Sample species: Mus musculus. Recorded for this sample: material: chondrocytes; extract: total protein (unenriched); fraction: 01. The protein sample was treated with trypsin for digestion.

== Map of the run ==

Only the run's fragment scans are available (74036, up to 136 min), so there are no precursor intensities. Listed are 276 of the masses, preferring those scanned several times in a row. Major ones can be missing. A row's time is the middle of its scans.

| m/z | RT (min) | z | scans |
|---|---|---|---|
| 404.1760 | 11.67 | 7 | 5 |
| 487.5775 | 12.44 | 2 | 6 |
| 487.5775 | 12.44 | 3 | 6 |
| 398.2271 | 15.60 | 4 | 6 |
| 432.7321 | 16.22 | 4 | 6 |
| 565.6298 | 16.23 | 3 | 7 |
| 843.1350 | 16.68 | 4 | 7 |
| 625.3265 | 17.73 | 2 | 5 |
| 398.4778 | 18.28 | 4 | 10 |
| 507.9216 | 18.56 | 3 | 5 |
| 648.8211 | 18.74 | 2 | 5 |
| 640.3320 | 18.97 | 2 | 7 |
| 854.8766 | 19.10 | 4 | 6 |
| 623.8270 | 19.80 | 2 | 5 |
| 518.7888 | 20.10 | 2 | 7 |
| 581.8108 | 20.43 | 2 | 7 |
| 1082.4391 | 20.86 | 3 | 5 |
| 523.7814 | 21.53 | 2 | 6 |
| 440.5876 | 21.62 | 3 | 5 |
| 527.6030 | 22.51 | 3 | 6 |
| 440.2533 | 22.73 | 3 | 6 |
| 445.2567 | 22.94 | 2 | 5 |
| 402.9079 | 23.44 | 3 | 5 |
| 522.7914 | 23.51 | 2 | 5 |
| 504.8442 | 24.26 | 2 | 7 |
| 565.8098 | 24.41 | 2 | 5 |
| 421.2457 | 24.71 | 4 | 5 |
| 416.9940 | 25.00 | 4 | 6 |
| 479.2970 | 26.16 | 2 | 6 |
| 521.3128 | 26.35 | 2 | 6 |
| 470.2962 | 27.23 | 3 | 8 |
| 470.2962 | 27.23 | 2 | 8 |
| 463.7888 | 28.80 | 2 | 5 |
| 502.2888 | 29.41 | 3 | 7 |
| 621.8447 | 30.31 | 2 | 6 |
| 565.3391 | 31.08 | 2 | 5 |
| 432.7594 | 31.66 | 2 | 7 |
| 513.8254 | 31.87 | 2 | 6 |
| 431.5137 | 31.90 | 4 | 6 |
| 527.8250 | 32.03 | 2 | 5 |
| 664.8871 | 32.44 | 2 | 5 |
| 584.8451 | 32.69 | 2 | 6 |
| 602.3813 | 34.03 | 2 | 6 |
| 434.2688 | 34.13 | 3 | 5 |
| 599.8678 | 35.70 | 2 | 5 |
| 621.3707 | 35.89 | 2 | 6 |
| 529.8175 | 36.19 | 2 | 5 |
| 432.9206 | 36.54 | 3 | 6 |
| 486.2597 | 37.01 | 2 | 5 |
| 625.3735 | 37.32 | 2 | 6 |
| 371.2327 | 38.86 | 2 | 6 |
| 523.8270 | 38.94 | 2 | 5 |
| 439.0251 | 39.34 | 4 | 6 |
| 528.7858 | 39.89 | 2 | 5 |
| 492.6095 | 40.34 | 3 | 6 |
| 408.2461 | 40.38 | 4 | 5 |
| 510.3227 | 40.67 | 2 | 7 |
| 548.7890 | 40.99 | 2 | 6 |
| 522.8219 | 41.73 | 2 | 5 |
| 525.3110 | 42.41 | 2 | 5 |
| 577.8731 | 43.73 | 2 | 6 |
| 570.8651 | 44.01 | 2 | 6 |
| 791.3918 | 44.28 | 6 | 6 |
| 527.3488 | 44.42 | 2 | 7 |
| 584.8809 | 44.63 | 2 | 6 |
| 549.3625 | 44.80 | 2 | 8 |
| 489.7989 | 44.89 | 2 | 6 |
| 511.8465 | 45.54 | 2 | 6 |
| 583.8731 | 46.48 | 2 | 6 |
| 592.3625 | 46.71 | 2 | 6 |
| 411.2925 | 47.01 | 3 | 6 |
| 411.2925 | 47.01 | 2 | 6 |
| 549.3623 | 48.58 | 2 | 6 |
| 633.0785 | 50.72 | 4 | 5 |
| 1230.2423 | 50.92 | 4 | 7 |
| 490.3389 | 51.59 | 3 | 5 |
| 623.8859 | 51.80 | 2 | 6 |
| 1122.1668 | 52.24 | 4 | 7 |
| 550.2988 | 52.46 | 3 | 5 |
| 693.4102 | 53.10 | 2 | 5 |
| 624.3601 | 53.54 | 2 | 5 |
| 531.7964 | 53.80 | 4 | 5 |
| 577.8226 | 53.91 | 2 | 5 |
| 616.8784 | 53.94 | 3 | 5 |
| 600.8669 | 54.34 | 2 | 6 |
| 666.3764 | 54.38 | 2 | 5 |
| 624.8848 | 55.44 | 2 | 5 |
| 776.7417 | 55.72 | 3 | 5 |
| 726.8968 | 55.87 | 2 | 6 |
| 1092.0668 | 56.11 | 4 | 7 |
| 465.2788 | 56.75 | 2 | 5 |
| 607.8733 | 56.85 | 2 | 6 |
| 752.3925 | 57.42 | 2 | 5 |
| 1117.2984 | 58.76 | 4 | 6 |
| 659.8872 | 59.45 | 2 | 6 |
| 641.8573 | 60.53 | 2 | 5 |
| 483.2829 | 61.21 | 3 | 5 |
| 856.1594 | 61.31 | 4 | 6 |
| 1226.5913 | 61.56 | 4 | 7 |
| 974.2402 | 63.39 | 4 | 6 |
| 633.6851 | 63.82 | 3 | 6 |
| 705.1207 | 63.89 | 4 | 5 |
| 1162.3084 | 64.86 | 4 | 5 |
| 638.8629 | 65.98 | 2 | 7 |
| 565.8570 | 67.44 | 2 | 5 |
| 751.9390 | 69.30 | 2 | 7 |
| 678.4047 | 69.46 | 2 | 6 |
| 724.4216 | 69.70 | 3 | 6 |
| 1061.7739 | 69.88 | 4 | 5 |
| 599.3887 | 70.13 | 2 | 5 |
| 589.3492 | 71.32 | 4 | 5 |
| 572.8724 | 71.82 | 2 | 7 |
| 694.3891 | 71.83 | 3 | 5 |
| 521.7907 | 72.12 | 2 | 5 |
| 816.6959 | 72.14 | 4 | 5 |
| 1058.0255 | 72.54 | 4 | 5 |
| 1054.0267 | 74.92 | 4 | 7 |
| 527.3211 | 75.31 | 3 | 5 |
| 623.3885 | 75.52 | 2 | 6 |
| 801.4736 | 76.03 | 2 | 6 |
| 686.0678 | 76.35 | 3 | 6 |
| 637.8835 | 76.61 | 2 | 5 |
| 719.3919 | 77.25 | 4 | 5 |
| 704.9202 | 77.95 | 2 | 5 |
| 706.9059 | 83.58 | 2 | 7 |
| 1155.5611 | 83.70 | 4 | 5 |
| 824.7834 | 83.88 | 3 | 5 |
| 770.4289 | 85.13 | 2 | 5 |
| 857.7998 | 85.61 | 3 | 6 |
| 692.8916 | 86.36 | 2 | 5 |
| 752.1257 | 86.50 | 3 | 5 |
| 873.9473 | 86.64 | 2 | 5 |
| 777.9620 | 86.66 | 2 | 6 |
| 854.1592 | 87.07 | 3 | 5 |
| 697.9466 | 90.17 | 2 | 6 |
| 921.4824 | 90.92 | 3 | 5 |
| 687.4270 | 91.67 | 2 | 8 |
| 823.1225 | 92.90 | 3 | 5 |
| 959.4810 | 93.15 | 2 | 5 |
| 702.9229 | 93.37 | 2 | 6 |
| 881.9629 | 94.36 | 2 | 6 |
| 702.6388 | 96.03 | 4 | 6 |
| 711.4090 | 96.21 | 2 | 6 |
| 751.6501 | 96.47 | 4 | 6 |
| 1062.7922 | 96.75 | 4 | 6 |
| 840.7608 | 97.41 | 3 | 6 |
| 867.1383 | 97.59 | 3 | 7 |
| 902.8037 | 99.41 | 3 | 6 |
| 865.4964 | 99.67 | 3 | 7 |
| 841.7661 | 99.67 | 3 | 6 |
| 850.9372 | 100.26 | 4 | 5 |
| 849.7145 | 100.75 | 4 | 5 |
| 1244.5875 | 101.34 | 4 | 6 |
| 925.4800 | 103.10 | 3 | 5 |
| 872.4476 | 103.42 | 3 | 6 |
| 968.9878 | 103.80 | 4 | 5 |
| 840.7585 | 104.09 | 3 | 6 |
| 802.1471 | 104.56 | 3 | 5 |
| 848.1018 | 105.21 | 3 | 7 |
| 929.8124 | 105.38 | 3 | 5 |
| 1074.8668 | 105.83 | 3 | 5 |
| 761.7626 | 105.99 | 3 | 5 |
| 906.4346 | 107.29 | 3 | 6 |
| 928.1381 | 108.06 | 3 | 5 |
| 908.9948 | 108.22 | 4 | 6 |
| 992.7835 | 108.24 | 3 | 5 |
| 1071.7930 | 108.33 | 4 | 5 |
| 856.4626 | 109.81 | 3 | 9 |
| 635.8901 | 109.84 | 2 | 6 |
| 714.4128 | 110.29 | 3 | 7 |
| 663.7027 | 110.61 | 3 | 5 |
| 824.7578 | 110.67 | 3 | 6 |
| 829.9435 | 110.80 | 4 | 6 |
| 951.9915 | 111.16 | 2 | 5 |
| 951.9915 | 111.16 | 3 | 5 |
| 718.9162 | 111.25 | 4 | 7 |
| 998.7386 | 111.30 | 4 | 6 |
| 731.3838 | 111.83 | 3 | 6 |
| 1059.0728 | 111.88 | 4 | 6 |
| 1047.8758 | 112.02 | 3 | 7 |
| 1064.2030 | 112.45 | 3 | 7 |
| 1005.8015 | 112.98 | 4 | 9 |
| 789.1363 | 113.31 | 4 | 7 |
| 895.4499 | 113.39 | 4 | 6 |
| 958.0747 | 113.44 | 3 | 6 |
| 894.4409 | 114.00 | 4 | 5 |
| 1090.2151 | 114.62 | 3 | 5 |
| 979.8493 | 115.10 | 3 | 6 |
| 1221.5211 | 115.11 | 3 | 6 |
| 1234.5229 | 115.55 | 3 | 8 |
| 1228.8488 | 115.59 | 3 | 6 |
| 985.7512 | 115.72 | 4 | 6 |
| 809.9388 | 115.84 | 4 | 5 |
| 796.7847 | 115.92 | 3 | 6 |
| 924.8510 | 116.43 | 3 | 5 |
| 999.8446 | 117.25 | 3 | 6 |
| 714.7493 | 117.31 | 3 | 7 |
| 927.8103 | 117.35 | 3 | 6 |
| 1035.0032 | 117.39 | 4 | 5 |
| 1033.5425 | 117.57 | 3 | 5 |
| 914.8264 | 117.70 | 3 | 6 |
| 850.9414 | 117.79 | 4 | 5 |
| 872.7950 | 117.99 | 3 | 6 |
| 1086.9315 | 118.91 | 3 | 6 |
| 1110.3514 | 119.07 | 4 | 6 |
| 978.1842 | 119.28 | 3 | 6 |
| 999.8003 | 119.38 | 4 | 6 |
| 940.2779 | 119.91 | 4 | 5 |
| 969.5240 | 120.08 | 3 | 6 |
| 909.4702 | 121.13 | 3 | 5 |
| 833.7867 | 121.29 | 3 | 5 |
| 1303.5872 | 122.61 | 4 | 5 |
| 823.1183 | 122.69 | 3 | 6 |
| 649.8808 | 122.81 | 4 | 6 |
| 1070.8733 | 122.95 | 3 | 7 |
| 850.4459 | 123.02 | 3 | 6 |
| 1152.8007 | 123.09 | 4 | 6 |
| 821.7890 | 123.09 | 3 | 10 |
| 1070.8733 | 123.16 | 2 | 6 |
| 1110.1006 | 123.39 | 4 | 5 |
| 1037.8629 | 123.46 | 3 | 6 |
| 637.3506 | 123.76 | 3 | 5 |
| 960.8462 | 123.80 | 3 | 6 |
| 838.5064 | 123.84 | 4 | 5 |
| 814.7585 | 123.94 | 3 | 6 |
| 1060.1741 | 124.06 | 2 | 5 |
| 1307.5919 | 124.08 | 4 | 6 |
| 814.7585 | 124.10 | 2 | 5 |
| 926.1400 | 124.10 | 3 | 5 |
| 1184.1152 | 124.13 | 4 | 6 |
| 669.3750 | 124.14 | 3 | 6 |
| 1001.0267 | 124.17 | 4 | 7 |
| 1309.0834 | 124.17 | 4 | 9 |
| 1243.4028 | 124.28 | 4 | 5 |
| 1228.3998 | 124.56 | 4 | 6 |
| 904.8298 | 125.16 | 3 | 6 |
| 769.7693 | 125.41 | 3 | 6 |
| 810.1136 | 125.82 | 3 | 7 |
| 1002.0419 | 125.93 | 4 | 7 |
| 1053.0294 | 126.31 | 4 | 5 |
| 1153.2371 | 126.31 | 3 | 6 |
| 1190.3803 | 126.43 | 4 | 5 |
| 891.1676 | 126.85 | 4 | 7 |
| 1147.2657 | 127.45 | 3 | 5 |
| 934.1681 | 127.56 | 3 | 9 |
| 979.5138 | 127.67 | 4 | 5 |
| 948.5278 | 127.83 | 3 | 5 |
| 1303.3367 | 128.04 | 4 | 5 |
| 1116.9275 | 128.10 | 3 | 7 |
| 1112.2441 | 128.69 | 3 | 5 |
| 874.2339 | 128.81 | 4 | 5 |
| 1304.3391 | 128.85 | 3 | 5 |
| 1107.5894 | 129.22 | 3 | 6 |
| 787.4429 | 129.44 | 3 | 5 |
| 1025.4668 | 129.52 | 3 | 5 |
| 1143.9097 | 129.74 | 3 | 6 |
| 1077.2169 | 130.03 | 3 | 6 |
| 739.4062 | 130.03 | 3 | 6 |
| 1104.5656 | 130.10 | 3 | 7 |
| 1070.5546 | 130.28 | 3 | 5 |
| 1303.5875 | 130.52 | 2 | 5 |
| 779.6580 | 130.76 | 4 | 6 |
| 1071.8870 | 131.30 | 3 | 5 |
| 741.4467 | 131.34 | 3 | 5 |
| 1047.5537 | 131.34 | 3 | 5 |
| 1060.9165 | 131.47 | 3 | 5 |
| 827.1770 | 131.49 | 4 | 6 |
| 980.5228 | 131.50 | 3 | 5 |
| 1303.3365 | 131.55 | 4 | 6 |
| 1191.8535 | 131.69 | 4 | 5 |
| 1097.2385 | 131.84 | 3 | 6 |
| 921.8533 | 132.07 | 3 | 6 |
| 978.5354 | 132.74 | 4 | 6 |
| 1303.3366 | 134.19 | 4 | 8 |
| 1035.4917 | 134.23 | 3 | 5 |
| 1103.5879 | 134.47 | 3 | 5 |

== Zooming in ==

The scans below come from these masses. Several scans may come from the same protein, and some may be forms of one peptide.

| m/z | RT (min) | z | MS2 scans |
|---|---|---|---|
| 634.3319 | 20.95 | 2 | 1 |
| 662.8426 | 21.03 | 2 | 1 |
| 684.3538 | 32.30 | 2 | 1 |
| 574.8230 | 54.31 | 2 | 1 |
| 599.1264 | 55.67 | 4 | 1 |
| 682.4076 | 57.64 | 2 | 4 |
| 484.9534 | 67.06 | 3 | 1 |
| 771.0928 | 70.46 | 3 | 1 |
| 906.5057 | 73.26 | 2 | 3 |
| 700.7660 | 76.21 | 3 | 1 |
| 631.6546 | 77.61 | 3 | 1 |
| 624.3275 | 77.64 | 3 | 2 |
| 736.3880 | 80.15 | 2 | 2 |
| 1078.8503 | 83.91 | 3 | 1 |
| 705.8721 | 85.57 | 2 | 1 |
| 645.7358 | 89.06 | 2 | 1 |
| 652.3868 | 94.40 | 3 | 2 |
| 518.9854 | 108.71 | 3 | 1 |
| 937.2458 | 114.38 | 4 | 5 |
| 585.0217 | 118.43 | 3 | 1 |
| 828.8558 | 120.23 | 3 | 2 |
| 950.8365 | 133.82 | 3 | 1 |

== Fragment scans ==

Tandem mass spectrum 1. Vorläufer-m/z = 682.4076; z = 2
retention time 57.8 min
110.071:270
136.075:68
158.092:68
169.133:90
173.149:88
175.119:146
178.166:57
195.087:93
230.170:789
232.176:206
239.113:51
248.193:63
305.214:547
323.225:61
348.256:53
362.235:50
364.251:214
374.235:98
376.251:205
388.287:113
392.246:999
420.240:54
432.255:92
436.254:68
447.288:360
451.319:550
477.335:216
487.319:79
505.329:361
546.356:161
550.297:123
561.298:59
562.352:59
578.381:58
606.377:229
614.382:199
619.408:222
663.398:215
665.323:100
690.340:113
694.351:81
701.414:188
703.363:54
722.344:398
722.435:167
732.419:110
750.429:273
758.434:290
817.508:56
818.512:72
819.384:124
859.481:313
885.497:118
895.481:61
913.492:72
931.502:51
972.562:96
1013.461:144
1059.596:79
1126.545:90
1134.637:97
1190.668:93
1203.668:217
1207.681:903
Match: [TMTpro]-SITGSYK[TMTpro] (confidence 0.99)
Fragment assignments: 136.075 (Y immonium), 305.214 (intact tag), 364.251 (a1), 392.246 (b1), 451.319 (y1), 477.335 (a2), 487.319 (b2-H2O), 505.329 (b2), 578.381 (a3), 606.377 (b3), 614.382 (y2), 663.398 (b4), 701.414 (y3), 722.435 (a5), 732.419 (b5-H2O), 750.429 (b5), 758.434 (y4), 859.481 (y5), 885.497 (a6), 895.481 (b6-H2O), 913.492 (b6), 972.562 (y6)

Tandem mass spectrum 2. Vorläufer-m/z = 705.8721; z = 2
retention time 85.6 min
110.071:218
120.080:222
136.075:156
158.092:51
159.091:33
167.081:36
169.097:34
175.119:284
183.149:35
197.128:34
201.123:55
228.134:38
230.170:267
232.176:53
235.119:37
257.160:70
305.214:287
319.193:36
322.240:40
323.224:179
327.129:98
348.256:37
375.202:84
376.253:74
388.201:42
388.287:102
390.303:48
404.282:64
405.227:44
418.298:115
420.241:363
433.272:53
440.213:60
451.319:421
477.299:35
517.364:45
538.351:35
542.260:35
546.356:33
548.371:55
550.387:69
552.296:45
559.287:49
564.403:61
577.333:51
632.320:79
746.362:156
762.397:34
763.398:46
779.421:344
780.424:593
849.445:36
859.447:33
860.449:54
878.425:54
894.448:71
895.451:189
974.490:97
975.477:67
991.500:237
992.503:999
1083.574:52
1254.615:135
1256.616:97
Match: [TMTpro]-DPN[Deamidated]NLFMVR (confidence 0.99)
Fragment assignments: 120.080 (F immonium), 158.092 (y1-NH3), 175.119 (y1), 257.160 (y2-NH3), 305.214 (intact tag), 327.129 (internal PN[Deamidated]N), 375.202 (internal NLF), 388.201 (y3-NH3), 405.227 (y3), 420.241 (b1), 440.213 (internal PN[Deamidated]NL), 552.296 (y4), 632.320 (b3), 746.362 (b4), 762.397 (y6-NH3), 779.421 (y6), 859.447 (b5), 894.448 (y7), 991.500 (y8)

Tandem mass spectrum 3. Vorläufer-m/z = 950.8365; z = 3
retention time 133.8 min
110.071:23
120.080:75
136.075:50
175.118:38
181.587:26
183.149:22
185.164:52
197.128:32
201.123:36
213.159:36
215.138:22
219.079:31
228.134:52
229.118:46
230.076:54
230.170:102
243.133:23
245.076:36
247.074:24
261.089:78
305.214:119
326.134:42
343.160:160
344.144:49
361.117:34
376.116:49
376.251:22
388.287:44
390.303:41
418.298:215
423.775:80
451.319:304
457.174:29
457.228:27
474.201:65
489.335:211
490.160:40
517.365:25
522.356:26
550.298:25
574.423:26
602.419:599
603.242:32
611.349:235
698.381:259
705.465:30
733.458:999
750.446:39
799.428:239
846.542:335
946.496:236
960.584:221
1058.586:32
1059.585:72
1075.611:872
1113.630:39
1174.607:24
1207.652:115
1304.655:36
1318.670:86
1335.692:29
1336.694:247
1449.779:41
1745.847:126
Match: [TMTpro]-LALMLNDMELVEDIFTSC[Carbamidomethyl]K[TMTpro] (confidence 0.99)
Fragment assignments: 120.080 (F immonium), 185.164 (internal LV-CO), 201.123 (internal VE-CO), 213.159 (internal LV), 215.138 (internal EL-CO), 219.079 (internal DM-CO), 228.134 (internal LN), 229.118 (internal VE), 230.076 (internal ND), 243.133 (internal EL), 245.076 (internal ED), 247.074 (internal DM), 261.089 (internal ME), 305.214 (intact tag), 326.134 (internal VED-H2O), 343.160 (internal LND), 344.144 (internal VED), 361.117 (internal NDM), 376.116 (internal DME), 390.303 (a1), 418.298 (b1), 451.319 (y1), 457.228 (internal LVED), 474.201 (internal MLND), 489.335 (b2), 490.160 (internal NDME), 574.423 (a3), 602.419 (b3), 611.349 (y2), 698.381 (y3), 705.465 (a4), 733.458 (b4), 799.428 (y4), 846.542 (b5), 946.496 (y5), 960.584 (b6), 1058.586 (b7-NH3), 1059.585 (y6), 1075.611 (b7), 1174.607 (y7), 1318.670 (b9-NH3), 1335.692 (b9)

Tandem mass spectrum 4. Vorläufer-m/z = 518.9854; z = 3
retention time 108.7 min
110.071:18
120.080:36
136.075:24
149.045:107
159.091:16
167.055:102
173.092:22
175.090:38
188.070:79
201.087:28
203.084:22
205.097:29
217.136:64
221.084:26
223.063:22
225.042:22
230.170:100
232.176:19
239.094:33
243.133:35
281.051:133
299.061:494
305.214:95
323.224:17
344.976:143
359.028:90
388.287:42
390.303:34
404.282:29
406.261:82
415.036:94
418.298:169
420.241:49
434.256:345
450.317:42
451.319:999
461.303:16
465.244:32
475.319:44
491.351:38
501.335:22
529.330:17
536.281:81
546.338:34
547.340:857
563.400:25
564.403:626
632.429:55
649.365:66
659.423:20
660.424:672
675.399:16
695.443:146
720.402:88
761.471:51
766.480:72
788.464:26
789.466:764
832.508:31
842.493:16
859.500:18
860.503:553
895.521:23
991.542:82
Match: [TMTpro]-ELIEAMLK[TMTpro] (confidence 0.99)
Fragment assignments: 173.092 (internal EA-CO), 175.090 (internal AM-CO), 201.087 (internal EA), 203.084 (internal AM), 243.133 (internal IE), 305.214 (intact tag), 406.261 (a1), 434.256 (b1), 451.319 (y1), 529.330 (b2-H2O), 547.340 (b2), 564.403 (y2), 632.429 (a3), 660.424 (b3), 695.443 (y3), 761.471 (a4), 766.480 (y4), 789.466 (b4), 832.508 (a5), 842.493 (b5-H2O), 860.503 (b5), 895.521 (y5), 991.542 (b6)

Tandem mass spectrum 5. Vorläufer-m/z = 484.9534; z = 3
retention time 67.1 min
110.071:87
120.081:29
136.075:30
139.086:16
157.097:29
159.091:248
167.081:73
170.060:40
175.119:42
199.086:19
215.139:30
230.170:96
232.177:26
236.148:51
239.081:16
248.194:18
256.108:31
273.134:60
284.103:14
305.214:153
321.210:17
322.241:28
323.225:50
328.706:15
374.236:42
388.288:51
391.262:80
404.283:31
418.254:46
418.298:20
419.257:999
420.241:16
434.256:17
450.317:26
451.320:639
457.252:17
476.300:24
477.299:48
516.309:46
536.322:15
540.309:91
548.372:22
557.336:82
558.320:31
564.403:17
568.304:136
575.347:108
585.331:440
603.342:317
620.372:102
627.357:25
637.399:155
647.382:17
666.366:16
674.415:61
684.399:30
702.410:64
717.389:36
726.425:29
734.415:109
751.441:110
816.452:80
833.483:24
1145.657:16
Match: [TMTpro]-NPSVNWK[TMTpro] (confidence 0.99)
Fragment assignments: 159.091 (W immonium), 305.214 (intact tag), 391.262 (a1), 419.257 (b1), 451.320 (y1), 516.309 (b2), 575.347 (a3), 585.331 (b3-H2O), 603.342 (b3), 620.372 (y2-NH3), 637.399 (y2), 674.415 (a4), 684.399 (b4-H2O), 702.410 (b4), 734.415 (y3-NH3), 751.441 (y3), 816.452 (b5), 833.483 (y4-NH3)

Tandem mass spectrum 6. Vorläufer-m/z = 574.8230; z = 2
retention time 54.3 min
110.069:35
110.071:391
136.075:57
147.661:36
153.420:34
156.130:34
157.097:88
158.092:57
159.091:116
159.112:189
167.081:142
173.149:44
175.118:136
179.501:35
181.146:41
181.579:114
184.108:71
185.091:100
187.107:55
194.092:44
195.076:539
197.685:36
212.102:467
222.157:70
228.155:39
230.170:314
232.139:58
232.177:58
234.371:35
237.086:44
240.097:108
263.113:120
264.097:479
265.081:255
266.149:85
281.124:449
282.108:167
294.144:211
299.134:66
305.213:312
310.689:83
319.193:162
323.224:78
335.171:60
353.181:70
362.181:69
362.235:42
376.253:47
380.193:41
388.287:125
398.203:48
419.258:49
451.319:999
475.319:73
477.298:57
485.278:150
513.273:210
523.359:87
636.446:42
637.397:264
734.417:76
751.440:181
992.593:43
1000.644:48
Against scan 5, the neutral mass is about 304.21 Da lighter. The peaks in common include scan 5's y1, y2 and y3. Moved by the same mass: that scan's b2 to 212.102, b3 to 299.134, b4 to 398.203.
Match: NPSVNWK[TMTpro] (confidence 0.95)
Fragment assignments: 159.091 (W immonium), 184.108 (a2), 194.092 (b2-H2O), 195.076 (b2-NH3), 212.102 (b2), 281.124 (b3-H2O), 282.108 (b3-NH3), 299.134 (b3), 305.213 (intact tag), 380.193 (b4-H2O), 398.203 (b4), 451.319 (y1), 637.397 (y2), 734.417 (y3-NH3), 751.440 (y3)

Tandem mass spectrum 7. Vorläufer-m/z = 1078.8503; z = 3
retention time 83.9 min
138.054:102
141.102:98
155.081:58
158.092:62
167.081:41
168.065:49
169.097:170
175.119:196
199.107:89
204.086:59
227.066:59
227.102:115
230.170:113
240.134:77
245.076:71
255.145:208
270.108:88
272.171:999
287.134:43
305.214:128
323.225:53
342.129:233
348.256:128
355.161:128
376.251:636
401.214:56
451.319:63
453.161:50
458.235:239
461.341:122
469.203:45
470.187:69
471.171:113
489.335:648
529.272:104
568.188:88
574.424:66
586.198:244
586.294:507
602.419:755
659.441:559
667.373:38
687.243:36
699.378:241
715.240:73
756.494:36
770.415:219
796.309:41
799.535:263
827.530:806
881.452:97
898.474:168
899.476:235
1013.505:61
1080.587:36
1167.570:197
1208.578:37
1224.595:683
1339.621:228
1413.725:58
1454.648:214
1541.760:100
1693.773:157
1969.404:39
Match: [TMTpro]-ALLGPAPEDEDEPAADDGPGDQALGAGEPR (confidence 0.99)
Fragment assignments: 141.102 (internal PA-CO), 155.081 (internal GP), 158.092 (y1-NH3), 169.097 (internal PA), 175.119 (y1), 199.107 (internal PE-CO), 227.066 (internal ED-H2O), 227.102 (internal PE), 240.134 (internal PAA), 245.076 (internal ED), 255.145 (y2-NH3), 270.108 (internal DGP), 272.171 (y2), 305.214 (intact tag), 342.129 (internal PED), 348.256 (a1), 355.161 (internal PAAD), 376.251 (b1), 401.214 (y3), 458.235 (y4), 461.341 (a2), 469.203 (internal PGDQA), 470.187 (internal PAADD), 471.171 (internal PEDE), 489.335 (b2), 529.272 (y5), 574.424 (a3), 586.198 (internal PEDED), 586.294 (y6), 602.419 (b3), 659.441 (b4), 699.378 (y7), 715.240 (internal PEDEDE), 756.494 (b5), 770.415 (y8), 799.535 (a6), 827.530 (b6), 881.452 (y9-NH3), 898.474 (y9), 1013.505 (y10), 1167.570 (y12), 1224.595 (y13), 1339.621 (y14), 1454.648 (y15), 1541.760 (b12), 1693.773 (y18)

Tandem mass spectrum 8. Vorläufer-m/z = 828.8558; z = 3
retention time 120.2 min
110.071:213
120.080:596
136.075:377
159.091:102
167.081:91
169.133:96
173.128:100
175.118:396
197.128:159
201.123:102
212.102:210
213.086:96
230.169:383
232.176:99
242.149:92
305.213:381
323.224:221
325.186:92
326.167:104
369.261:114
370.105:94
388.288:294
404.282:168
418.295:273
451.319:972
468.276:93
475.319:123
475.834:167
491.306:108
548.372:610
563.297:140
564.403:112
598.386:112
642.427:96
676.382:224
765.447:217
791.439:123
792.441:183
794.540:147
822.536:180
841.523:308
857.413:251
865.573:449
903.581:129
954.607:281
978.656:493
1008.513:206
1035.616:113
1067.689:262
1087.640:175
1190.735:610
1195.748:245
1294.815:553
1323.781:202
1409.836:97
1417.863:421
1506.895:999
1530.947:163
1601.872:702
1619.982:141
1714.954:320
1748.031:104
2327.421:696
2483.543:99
Match: [TMTpro]-K[TMTpro]QLPDVQLLAQQLLLR (confidence 0.99)
Fragment assignments: 175.118 (y1), 305.213 (intact tag), 369.261 (b1(2+)), 642.427 (y5), 841.523 (y7), 865.573 (b2), 954.607 (y8), 978.656 (b3), 1067.689 (y9), 1190.735 (b5), 1195.748 (y10), 1294.815 (y11), 1409.836 (y12), 1417.863 (b7), 1506.895 (y13), 1530.947 (b8), 1619.982 (y14), 1748.031 (y15)

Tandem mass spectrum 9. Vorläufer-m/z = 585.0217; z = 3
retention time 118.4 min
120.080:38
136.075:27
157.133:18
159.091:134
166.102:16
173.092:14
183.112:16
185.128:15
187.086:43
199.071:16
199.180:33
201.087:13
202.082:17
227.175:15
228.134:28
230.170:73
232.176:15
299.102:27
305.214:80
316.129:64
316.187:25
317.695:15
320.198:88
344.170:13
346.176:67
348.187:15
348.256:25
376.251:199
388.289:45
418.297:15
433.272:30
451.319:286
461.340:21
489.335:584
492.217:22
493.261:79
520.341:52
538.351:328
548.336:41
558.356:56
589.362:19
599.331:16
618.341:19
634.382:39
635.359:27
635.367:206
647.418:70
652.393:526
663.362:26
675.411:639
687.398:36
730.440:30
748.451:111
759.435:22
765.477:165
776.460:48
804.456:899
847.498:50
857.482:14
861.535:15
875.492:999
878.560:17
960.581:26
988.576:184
Match: [TMTpro]-ALWEALLNSK[TMTpro] (confidence 0.99)
Fragment assignments: 157.133 (internal AL-CO), 159.091 (W immonium), 173.092 (internal EA-CO), 185.128 (internal AL), 199.180 (internal LL-CO), 201.087 (internal EA), 202.082 (internal NS), 227.175 (internal LL), 228.134 (internal LN), 305.214 (intact tag), 316.129 (internal WE), 317.695 (y3-H2O(2+)), 348.256 (a1), 376.251 (b1), 451.319 (y1), 461.340 (a2), 489.335 (b2), 520.341 (y2-H2O), 538.351 (y2), 634.382 (y3-H2O), 635.367 (y3-NH3), 647.418 (a3), 652.393 (y3), 675.411 (b3), 748.451 (y4-NH3), 765.477 (y4), 776.460 (a4), 804.456 (b4), 847.498 (a5), 857.482 (b5-H2O), 861.535 (y5-NH3), 875.492 (b5), 878.560 (y5), 960.581 (a6), 988.576 (b6)

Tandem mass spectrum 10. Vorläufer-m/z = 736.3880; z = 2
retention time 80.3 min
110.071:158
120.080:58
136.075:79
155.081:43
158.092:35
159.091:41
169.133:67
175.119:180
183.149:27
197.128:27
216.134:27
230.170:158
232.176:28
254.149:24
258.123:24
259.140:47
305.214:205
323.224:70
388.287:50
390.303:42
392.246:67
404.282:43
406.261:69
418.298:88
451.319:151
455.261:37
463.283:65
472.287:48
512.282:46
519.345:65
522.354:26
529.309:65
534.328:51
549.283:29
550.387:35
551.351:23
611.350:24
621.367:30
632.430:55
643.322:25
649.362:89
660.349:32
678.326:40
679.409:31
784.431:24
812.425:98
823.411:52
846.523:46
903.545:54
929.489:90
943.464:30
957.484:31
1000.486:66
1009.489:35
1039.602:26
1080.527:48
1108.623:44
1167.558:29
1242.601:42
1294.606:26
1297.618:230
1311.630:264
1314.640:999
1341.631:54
Match: [TMTpro]-SAWYMGPVTR (confidence 0.99)
Fragment assignments: 136.075 (Y immonium), 158.092 (y1-NH3), 159.091 (W immonium), 175.119 (y1), 254.149 (internal GPV), 259.140 (y2-NH3), 305.214 (intact tag), 392.246 (b1), 455.261 (y4-NH3), 463.283 (b2), 472.287 (y4), 512.282 (y5-NH3), 529.309 (y5), 621.367 (a3), 643.322 (y6-NH3), 649.362 (b3), 660.349 (y6), 784.431 (a4), 812.425 (b4), 823.411 (y7), 943.464 (b5), 1000.486 (b6), 1009.489 (y8), 1080.527 (y9)

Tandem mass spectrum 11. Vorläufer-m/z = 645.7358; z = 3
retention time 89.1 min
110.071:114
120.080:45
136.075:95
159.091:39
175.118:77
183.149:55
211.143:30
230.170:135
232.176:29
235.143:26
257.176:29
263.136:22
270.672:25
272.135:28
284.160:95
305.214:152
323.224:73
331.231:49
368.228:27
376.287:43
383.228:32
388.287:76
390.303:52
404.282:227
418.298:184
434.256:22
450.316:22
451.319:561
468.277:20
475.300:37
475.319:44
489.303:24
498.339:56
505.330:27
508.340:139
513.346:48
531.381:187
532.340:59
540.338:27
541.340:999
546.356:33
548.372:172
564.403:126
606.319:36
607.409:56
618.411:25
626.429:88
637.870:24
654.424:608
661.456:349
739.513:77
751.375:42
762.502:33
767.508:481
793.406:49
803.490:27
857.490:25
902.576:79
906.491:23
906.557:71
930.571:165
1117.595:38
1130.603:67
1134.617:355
Match: [TMTpro]-VHILYVGSTPLK[TMTpro] (confidence 0.99)
Fragment assignments: 110.071 (H immonium), 136.075 (Y immonium), 183.149 (internal PL-CO), 211.143 (internal PL), 235.143 (internal YV-CO), 263.136 (internal YV), 305.214 (intact tag), 331.231 (y3(2+)), 376.287 (a1), 404.282 (b1), 451.319 (y1), 489.303 (internal ILYV), 513.346 (a2), 541.340 (b2), 564.403 (y2), 626.429 (a3), 637.870 (b9(2+)), 654.424 (b3), 661.456 (y3), 739.513 (a4), 762.502 (y4), 767.508 (b4), 902.576 (a5), 906.557 (y6), 930.571 (b5)

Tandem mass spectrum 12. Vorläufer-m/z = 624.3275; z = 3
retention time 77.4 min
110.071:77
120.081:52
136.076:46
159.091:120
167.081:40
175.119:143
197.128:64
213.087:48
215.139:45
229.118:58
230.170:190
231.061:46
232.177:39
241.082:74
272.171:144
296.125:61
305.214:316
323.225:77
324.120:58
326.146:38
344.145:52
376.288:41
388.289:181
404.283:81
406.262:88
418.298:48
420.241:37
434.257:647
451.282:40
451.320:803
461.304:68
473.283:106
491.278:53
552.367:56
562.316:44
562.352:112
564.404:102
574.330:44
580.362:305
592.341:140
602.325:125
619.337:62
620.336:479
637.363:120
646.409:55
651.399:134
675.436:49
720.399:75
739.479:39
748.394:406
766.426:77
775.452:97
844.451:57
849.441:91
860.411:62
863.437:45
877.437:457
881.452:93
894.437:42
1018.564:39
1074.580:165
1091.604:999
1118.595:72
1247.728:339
Match: [TMTpro]-EWQELDDAEK[TMTpro] (confidence 0.99)
Fragment assignments: 159.091 (W immonium), 229.118 (internal LD), 231.061 (internal DD), 305.214 (intact tag), 344.145 (internal LDD), 406.262 (a1), 434.257 (b1), 451.320 (y1), 562.352 (y2-H2O), 580.362 (y2), 592.341 (a2), 602.325 (b2-H2O), 620.336 (b2), 651.399 (y3), 720.399 (a3), 748.394 (b3), 766.426 (y4), 849.441 (a4), 860.411 (b4-NH3), 863.437 (y5-H2O), 877.437 (b4), 881.452 (y5)

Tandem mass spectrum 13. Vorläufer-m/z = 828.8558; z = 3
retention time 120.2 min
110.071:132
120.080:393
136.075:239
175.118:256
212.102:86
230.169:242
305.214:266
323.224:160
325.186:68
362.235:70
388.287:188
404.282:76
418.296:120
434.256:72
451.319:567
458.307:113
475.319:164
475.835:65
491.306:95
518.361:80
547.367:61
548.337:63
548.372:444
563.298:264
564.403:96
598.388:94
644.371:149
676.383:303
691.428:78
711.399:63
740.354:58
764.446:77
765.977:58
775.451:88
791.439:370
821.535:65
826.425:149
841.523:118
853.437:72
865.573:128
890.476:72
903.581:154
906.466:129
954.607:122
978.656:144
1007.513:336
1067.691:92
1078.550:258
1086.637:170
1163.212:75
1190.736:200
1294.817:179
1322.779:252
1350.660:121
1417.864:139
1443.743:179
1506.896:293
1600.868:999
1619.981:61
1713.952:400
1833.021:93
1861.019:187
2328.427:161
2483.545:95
The same precursor as scan 8 and at about the same time. The peaks in common include scan 8's b7, y1, y7, y8, y9, y11, y13 and y14.
Match: [TMTpro]-K[TMTpro]QLPDVQLLAQQLLLR (confidence 0.99)
Fragment assignments: 175.118 (y1), 305.214 (intact tag), 765.977 (b8(2+)), 841.523 (y7), 865.573 (b2), 954.607 (y8), 978.656 (b3), 1067.691 (y9), 1190.736 (b5), 1294.817 (y11), 1417.864 (b7), 1506.896 (y13), 1619.981 (y14)

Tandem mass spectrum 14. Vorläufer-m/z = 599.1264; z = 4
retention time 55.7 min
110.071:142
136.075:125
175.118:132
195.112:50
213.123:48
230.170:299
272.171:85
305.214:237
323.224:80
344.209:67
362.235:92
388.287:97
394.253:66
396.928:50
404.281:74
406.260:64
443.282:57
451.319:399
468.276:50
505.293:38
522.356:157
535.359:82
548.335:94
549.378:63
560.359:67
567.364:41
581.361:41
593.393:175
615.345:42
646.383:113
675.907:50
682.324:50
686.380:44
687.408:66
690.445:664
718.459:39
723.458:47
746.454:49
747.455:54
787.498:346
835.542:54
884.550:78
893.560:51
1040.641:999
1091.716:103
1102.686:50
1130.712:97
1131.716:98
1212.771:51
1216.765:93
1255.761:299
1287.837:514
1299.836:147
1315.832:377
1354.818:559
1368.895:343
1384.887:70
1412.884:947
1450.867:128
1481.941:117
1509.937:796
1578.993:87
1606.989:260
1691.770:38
Match: [TMTpro]-RPEK[TMTpro]PVPPPPPAAK[TMTpro] (confidence 0.99)
Fragment assignments: 195.112 (internal PP), 305.214 (intact tag), 344.209 (b3(2+)), 394.253 (y5(2+)), 406.260 (b5(3+)), 451.319 (y1), 522.356 (y2), 560.359 (b4(2+)), 593.393 (y3), 687.408 (b3), 690.445 (y4), 787.498 (y5), 884.550 (y6), 1102.686 (b4-NH3), 1216.765 (b5), 1287.837 (a6), 1315.832 (b6), 1384.887 (a7), 1412.884 (b7), 1481.941 (a8), 1509.937 (b8), 1578.993 (a9), 1606.989 (b9)

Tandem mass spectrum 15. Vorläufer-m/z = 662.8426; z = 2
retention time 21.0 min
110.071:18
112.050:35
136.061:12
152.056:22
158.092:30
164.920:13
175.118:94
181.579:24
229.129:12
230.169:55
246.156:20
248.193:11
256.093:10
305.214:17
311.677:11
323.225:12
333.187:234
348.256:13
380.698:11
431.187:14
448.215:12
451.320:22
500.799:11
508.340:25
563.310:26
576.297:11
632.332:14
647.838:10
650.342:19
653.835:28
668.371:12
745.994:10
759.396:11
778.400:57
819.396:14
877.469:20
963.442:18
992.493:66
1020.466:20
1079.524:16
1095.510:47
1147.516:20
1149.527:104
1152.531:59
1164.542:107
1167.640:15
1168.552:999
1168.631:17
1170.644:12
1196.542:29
Match: [TMTpro]-GGSGSQVDSAR (confidence 0.99)
Fragment assignments: 158.092 (y1-NH3), 175.118 (y1), 229.129 (y2-NH3), 246.156 (y2), 305.214 (intact tag), 333.187 (y3), 431.187 (y4-NH3), 448.215 (y4), 563.310 (b4), 632.332 (b5-H2O), 650.342 (b5), 653.835 (precursor-H2O(2+)), 778.400 (b6), 819.396 (y8), 877.469 (b7), 963.442 (y10), 992.493 (b8), 1079.524 (b9)

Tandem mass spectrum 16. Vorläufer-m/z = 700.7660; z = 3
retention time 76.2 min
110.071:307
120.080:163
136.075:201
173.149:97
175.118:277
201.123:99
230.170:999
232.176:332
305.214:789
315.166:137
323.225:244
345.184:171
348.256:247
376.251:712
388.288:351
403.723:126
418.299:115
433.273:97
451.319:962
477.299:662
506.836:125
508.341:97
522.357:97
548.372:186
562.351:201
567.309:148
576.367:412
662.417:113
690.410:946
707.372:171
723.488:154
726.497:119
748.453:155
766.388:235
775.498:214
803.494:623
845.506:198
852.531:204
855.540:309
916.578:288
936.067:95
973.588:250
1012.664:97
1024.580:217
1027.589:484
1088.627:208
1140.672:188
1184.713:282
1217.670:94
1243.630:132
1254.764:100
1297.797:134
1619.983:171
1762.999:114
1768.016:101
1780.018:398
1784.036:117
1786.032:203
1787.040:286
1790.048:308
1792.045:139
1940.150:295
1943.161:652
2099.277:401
Match: [TMTpro]-ATVNLLGDEK[TMTpro]K[TMTpro] (confidence 0.99)
Fragment assignments: 305.214 (intact tag), 315.166 (internal TVN), 348.256 (a1), 376.251 (b1), 451.319 (y1), 477.299 (b2), 506.836 (y3(2+)), 548.372 (a3), 576.367 (b3), 662.417 (a4), 690.410 (b4), 775.498 (a5), 803.494 (b5), 916.578 (b6), 1012.664 (y3), 1088.627 (b8), 1184.713 (y5), 1217.670 (b9), 1297.797 (y6)

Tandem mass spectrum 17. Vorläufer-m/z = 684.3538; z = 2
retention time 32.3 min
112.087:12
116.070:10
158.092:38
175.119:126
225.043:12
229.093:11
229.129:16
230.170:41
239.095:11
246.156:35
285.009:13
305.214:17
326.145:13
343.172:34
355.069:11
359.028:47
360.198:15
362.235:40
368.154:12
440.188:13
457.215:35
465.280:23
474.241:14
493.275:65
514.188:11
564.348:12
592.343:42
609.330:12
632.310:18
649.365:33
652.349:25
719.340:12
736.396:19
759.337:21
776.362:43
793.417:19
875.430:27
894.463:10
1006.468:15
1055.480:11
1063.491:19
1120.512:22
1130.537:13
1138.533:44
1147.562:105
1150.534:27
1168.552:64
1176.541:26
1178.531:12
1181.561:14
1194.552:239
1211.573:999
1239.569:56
Match: [TMTpro]-GMVGSGTNNAR (confidence 0.99)
Fragment assignments: 112.087 (R-NH3 immonium), 158.092 (y1-NH3), 175.119 (y1), 229.129 (y2-NH3), 246.156 (y2), 305.214 (intact tag), 343.172 (y3-NH3), 360.198 (y3), 362.235 (b1), 457.215 (y4-NH3), 465.280 (a2), 474.241 (y4), 493.275 (b2), 564.348 (a3), 592.343 (b3), 632.310 (y6), 649.365 (b4), 719.340 (y7), 736.396 (b5), 759.337 (y8-NH3), 776.362 (y8), 793.417 (b6), 875.430 (y9), 894.463 (b7), 1006.468 (y10)

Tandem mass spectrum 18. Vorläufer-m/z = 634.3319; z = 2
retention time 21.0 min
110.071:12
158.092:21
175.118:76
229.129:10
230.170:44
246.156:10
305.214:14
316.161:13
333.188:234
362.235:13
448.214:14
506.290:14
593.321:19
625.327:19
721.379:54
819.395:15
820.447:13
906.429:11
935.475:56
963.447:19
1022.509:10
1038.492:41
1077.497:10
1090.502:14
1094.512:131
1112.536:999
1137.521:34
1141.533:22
Relative to scan 15, the neutral mass is about 57.02 Da lighter. The peaks in common include scan 15's y1, y2, y3, y4 and y8. Moved by the same mass: that scan's b4 to 506.290 (b3 here), b5 to 593.321 (b4 here), b6 to 721.379 (b5 here), b7 to 820.447 (b6 here), b8 to 935.475 (b7 here).
Match: [TMTpro]-GSGSQVDSAR (confidence 0.99)
Fragment assignments: 158.092 (y1-NH3), 175.118 (y1), 229.129 (y2-NH3), 246.156 (y2), 305.214 (intact tag), 316.161 (y3-NH3), 333.188 (y3), 362.235 (b1), 448.214 (y4), 506.290 (b3), 593.321 (b4), 625.327 (precursor-H2O(2+)), 721.379 (b5), 819.395 (y8), 820.447 (b6), 906.429 (y9), 935.475 (b7), 1022.509 (b8)

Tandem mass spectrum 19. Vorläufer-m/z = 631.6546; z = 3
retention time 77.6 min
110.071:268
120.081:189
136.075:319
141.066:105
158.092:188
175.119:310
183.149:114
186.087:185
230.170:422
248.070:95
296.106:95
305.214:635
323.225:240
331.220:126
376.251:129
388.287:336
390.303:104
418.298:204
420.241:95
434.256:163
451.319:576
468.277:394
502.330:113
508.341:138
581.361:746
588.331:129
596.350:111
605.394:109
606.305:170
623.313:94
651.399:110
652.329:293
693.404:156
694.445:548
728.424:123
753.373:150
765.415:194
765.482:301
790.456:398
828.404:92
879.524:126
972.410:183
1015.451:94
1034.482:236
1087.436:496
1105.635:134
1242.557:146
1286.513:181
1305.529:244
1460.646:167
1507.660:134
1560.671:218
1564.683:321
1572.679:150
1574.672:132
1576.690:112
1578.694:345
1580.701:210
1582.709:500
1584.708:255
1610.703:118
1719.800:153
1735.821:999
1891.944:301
Match: none found

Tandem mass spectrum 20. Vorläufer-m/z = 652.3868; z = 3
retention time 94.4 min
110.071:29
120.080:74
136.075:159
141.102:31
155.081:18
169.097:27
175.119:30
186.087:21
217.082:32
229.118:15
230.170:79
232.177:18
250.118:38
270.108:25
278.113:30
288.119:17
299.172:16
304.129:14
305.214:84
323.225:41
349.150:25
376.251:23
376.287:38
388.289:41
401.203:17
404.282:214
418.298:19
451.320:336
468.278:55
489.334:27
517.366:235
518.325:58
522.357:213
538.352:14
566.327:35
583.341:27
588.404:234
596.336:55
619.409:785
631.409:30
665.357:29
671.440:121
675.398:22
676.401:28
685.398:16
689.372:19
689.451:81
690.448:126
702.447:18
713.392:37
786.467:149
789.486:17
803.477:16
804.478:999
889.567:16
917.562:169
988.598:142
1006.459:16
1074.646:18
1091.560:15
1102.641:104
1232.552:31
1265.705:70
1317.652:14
Match: [TMTpro]-VIATDLANYAPAK[TMTpro] (confidence 0.99)
Fragment assignments: 136.075 (Y immonium), 141.102 (internal AP-CO), 169.097 (internal AP), 186.087 (internal AN), 217.082 (internal TD), 229.118 (internal DL), 250.118 (internal NY-CO), 270.108 (internal ATD-H2O), 278.113 (internal NY), 288.119 (internal ATD), 299.172 (internal LAN), 305.214 (intact tag), 349.150 (internal ANY), 376.287 (a1), 401.203 (internal IATD), 404.282 (b1), 451.320 (y1), 517.366 (b2), 522.357 (y2), 588.404 (b3), 619.409 (y3), 671.440 (b4-H2O), 689.451 (b4), 690.448 (y4), 786.467 (b5-H2O), 804.478 (b5), 889.567 (a6), 917.562 (b6), 988.598 (b7), 1074.646 (a8), 1102.641 (b8), 1265.705 (b9)

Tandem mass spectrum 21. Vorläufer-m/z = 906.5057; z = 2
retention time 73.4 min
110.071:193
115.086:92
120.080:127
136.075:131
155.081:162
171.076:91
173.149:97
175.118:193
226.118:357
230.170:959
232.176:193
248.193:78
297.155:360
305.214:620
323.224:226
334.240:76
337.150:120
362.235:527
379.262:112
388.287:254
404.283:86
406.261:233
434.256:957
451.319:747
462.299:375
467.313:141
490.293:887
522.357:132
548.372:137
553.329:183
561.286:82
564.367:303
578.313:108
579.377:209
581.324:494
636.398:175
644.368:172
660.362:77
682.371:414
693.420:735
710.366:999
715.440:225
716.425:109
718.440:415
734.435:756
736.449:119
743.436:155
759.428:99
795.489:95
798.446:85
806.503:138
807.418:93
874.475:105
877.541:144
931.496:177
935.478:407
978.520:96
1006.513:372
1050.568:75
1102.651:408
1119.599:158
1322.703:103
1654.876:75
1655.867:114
Match: [TMTpro]-EFEPQAIGGGAK[TMTpro] (confidence 0.90)
Fragment assignments: 120.080 (F immonium), 226.118 (internal PQ), 297.155 (internal PQA), 305.214 (intact tag), 406.261 (a1), 434.256 (b1), 451.319 (y1), 522.357 (y2), 553.329 (a2), 579.377 (y3), 581.324 (b2), 636.398 (y4), 682.371 (a3), 693.420 (y5), 710.366 (b3), 806.503 (y6), 807.418 (b4), 877.541 (y7), 935.478 (b5), 978.520 (a6), 1006.513 (b6), 1102.651 (y9), 1119.599 (b7)

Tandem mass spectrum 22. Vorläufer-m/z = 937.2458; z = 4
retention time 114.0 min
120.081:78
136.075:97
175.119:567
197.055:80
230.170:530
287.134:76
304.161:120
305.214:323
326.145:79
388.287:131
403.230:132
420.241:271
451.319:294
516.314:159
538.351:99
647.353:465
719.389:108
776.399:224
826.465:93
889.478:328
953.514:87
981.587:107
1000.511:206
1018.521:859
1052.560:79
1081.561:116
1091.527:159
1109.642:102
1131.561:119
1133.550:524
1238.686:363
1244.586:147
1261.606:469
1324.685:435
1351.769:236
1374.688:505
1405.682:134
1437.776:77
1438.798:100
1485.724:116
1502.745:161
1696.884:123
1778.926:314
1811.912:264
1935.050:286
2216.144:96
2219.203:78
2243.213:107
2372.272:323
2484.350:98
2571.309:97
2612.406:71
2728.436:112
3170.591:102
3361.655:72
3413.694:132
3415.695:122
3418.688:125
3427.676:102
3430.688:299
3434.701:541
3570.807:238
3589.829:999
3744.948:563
Match: [TMTpro]-DK[TMTpro]EQELSEEDK[TMTpro]QLQDELEMLVER (confidence 0.99)
Fragment assignments: 175.119 (y1), 287.134 (y2-NH3), 304.161 (y2), 305.214 (intact tag), 403.230 (y3), 420.241 (b1), 516.314 (y4), 647.353 (y5), 776.399 (y6), 889.478 (y7), 981.587 (b3), 1000.511 (y8-H2O), 1018.521 (y8), 1109.642 (b4), 1133.550 (y9), 1238.686 (b5), 1244.586 (y10-NH3), 1261.606 (y10), 1351.769 (b6), 1374.688 (y11), 1438.798 (b7), 1485.724 (y12-NH3), 1502.745 (y12), 1696.884 (b9), 1811.912 (b10), 1935.050 (y13), 2372.272 (b12), 2728.436 (b15)

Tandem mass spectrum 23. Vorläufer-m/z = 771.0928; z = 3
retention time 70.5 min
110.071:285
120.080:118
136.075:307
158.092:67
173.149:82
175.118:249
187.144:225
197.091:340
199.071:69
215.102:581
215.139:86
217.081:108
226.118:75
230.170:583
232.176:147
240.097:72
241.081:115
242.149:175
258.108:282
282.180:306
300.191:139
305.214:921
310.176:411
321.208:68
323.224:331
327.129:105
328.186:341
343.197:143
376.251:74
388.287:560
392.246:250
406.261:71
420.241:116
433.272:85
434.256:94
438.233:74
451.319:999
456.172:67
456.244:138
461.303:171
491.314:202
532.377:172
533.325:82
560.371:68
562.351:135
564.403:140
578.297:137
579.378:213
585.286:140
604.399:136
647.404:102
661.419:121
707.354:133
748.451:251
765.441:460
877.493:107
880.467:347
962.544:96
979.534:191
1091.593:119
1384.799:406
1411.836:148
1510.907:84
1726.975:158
Match: [Acetyl]-ATLQESEVK[TMTpro]VDGEQK[TMTpro] (confidence 0.99)
Fragment assignments: 197.091 (b2-H2O), 215.102 (b2), 300.191 (a3), 305.214 (intact tag), 310.176 (b3-H2O), 328.186 (b3), 343.197 (internal TLQ), 438.233 (b4-H2O), 451.319 (y1), 456.244 (b4), 562.351 (y2-NH3), 579.378 (y2), 585.286 (b5), 647.404 (internal K[TMTpro]VD), 661.419 (internal EVK[TMTpro]), 748.451 (internal SEVK[TMTpro]), 765.441 (y4), 880.467 (y5), 979.534 (y6), 1411.836 (y7), 1510.907 (y8), 1726.975 (y10)

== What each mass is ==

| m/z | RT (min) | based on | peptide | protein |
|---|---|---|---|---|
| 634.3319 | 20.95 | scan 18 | [TMTpro]-GSGSQVDSAR | Psmd2 |
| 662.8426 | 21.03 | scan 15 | [TMTpro]-GGSGSQVDSAR | Psmd2 |
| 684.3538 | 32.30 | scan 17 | [TMTpro]-GMVGSGTNNAR | Psmd2 |
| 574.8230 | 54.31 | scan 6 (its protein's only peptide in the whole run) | NPSVNWK[TMTpro] | Cse1l (rests on one peptide) |
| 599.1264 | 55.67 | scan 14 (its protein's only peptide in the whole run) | [TMTpro]-RPEK[TMTpro]PVPPPPPAAK[TMTpro] | Cd2ap (rests on one peptide) |
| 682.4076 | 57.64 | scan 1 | [TMTpro]-SITGSYK[TMTpro] | Kars1 |
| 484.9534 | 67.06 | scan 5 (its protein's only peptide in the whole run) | [TMTpro]-NPSVNWK[TMTpro] | Cse1l (rests on one peptide) |
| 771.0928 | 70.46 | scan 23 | [Acetyl]-ATLQESEVK[TMTpro]VDGEQK[TMTpro] | Kars1 |
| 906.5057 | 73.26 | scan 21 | [TMTpro]-EFEPQAIGGGAK[TMTpro] | Scfd2 |
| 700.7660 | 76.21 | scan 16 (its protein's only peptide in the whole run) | [TMTpro]-ATVNLLGDEK[TMTpro]K[TMTpro] | Reep5 (rests on one peptide) |
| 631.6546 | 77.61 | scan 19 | unassigned | - |
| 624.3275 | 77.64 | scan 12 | [TMTpro]-EWQELDDAEK[TMTpro] | Psmd2 |
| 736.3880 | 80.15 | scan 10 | [TMTpro]-SAWYMGPVTR | Crkl |
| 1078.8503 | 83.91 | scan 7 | [TMTpro]-ALLGPAPEDEDEPAADDGPGDQALGAGEPR | Kifbp |
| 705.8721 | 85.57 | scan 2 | [TMTpro]-DPN[Deamidated]NLFMVR | Psmd2 |
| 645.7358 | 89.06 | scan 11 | [TMTpro]-VHILYVGSTPLK[TMTpro] | Exosc1 |
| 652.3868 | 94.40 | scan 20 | [TMTpro]-VIATDLANYAPAK[TMTpro] | Scfd2 |
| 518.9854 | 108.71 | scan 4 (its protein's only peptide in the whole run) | [TMTpro]-ELIEAMLK[TMTpro] | Scarb2 (rests on one peptide) |
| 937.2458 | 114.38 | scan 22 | [TMTpro]-DK[TMTpro]EQELSEEDK[TMTpro]QLQDELEMLVER | Psmd2 |
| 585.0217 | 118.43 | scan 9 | [TMTpro]-ALWEALLNSK[TMTpro] | Scfd2 |
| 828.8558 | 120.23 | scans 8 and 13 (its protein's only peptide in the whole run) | [TMTpro]-K[TMTpro]QLPDVQLLAQQLLLR | Ptgs1 (rests on one peptide) |
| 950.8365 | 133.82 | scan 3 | [TMTpro]-LALMLNDMELVEDIFTSC[Carbamidomethyl]K[TMTpro] | Psmd2 |

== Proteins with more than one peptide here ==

- Scans 1 and 23: 2 peptides of Lysine--tRNA ligase (Kars1, Q99MN1). These scans cover residues 2-16 and 362-368 of its 595 residues.
- Scans 2, 3, 12, 15, 17, 18 and 22: 7 peptides of 26S proteasome non-ATPase regulatory subunit 2 (Psmd2, Q8VDM4). These scans cover residues 40-62, 169-178, 268-286, 359-369, 730-740 and 755-763 of its 908 residues.
- Scans 9, 20 and 21: 3 peptides of Sec1 family domain-containing protein 2 (Scfd2, Q8BTY8). These scans cover residues 58-69, 245-257 and 342-351 of its 684 residues.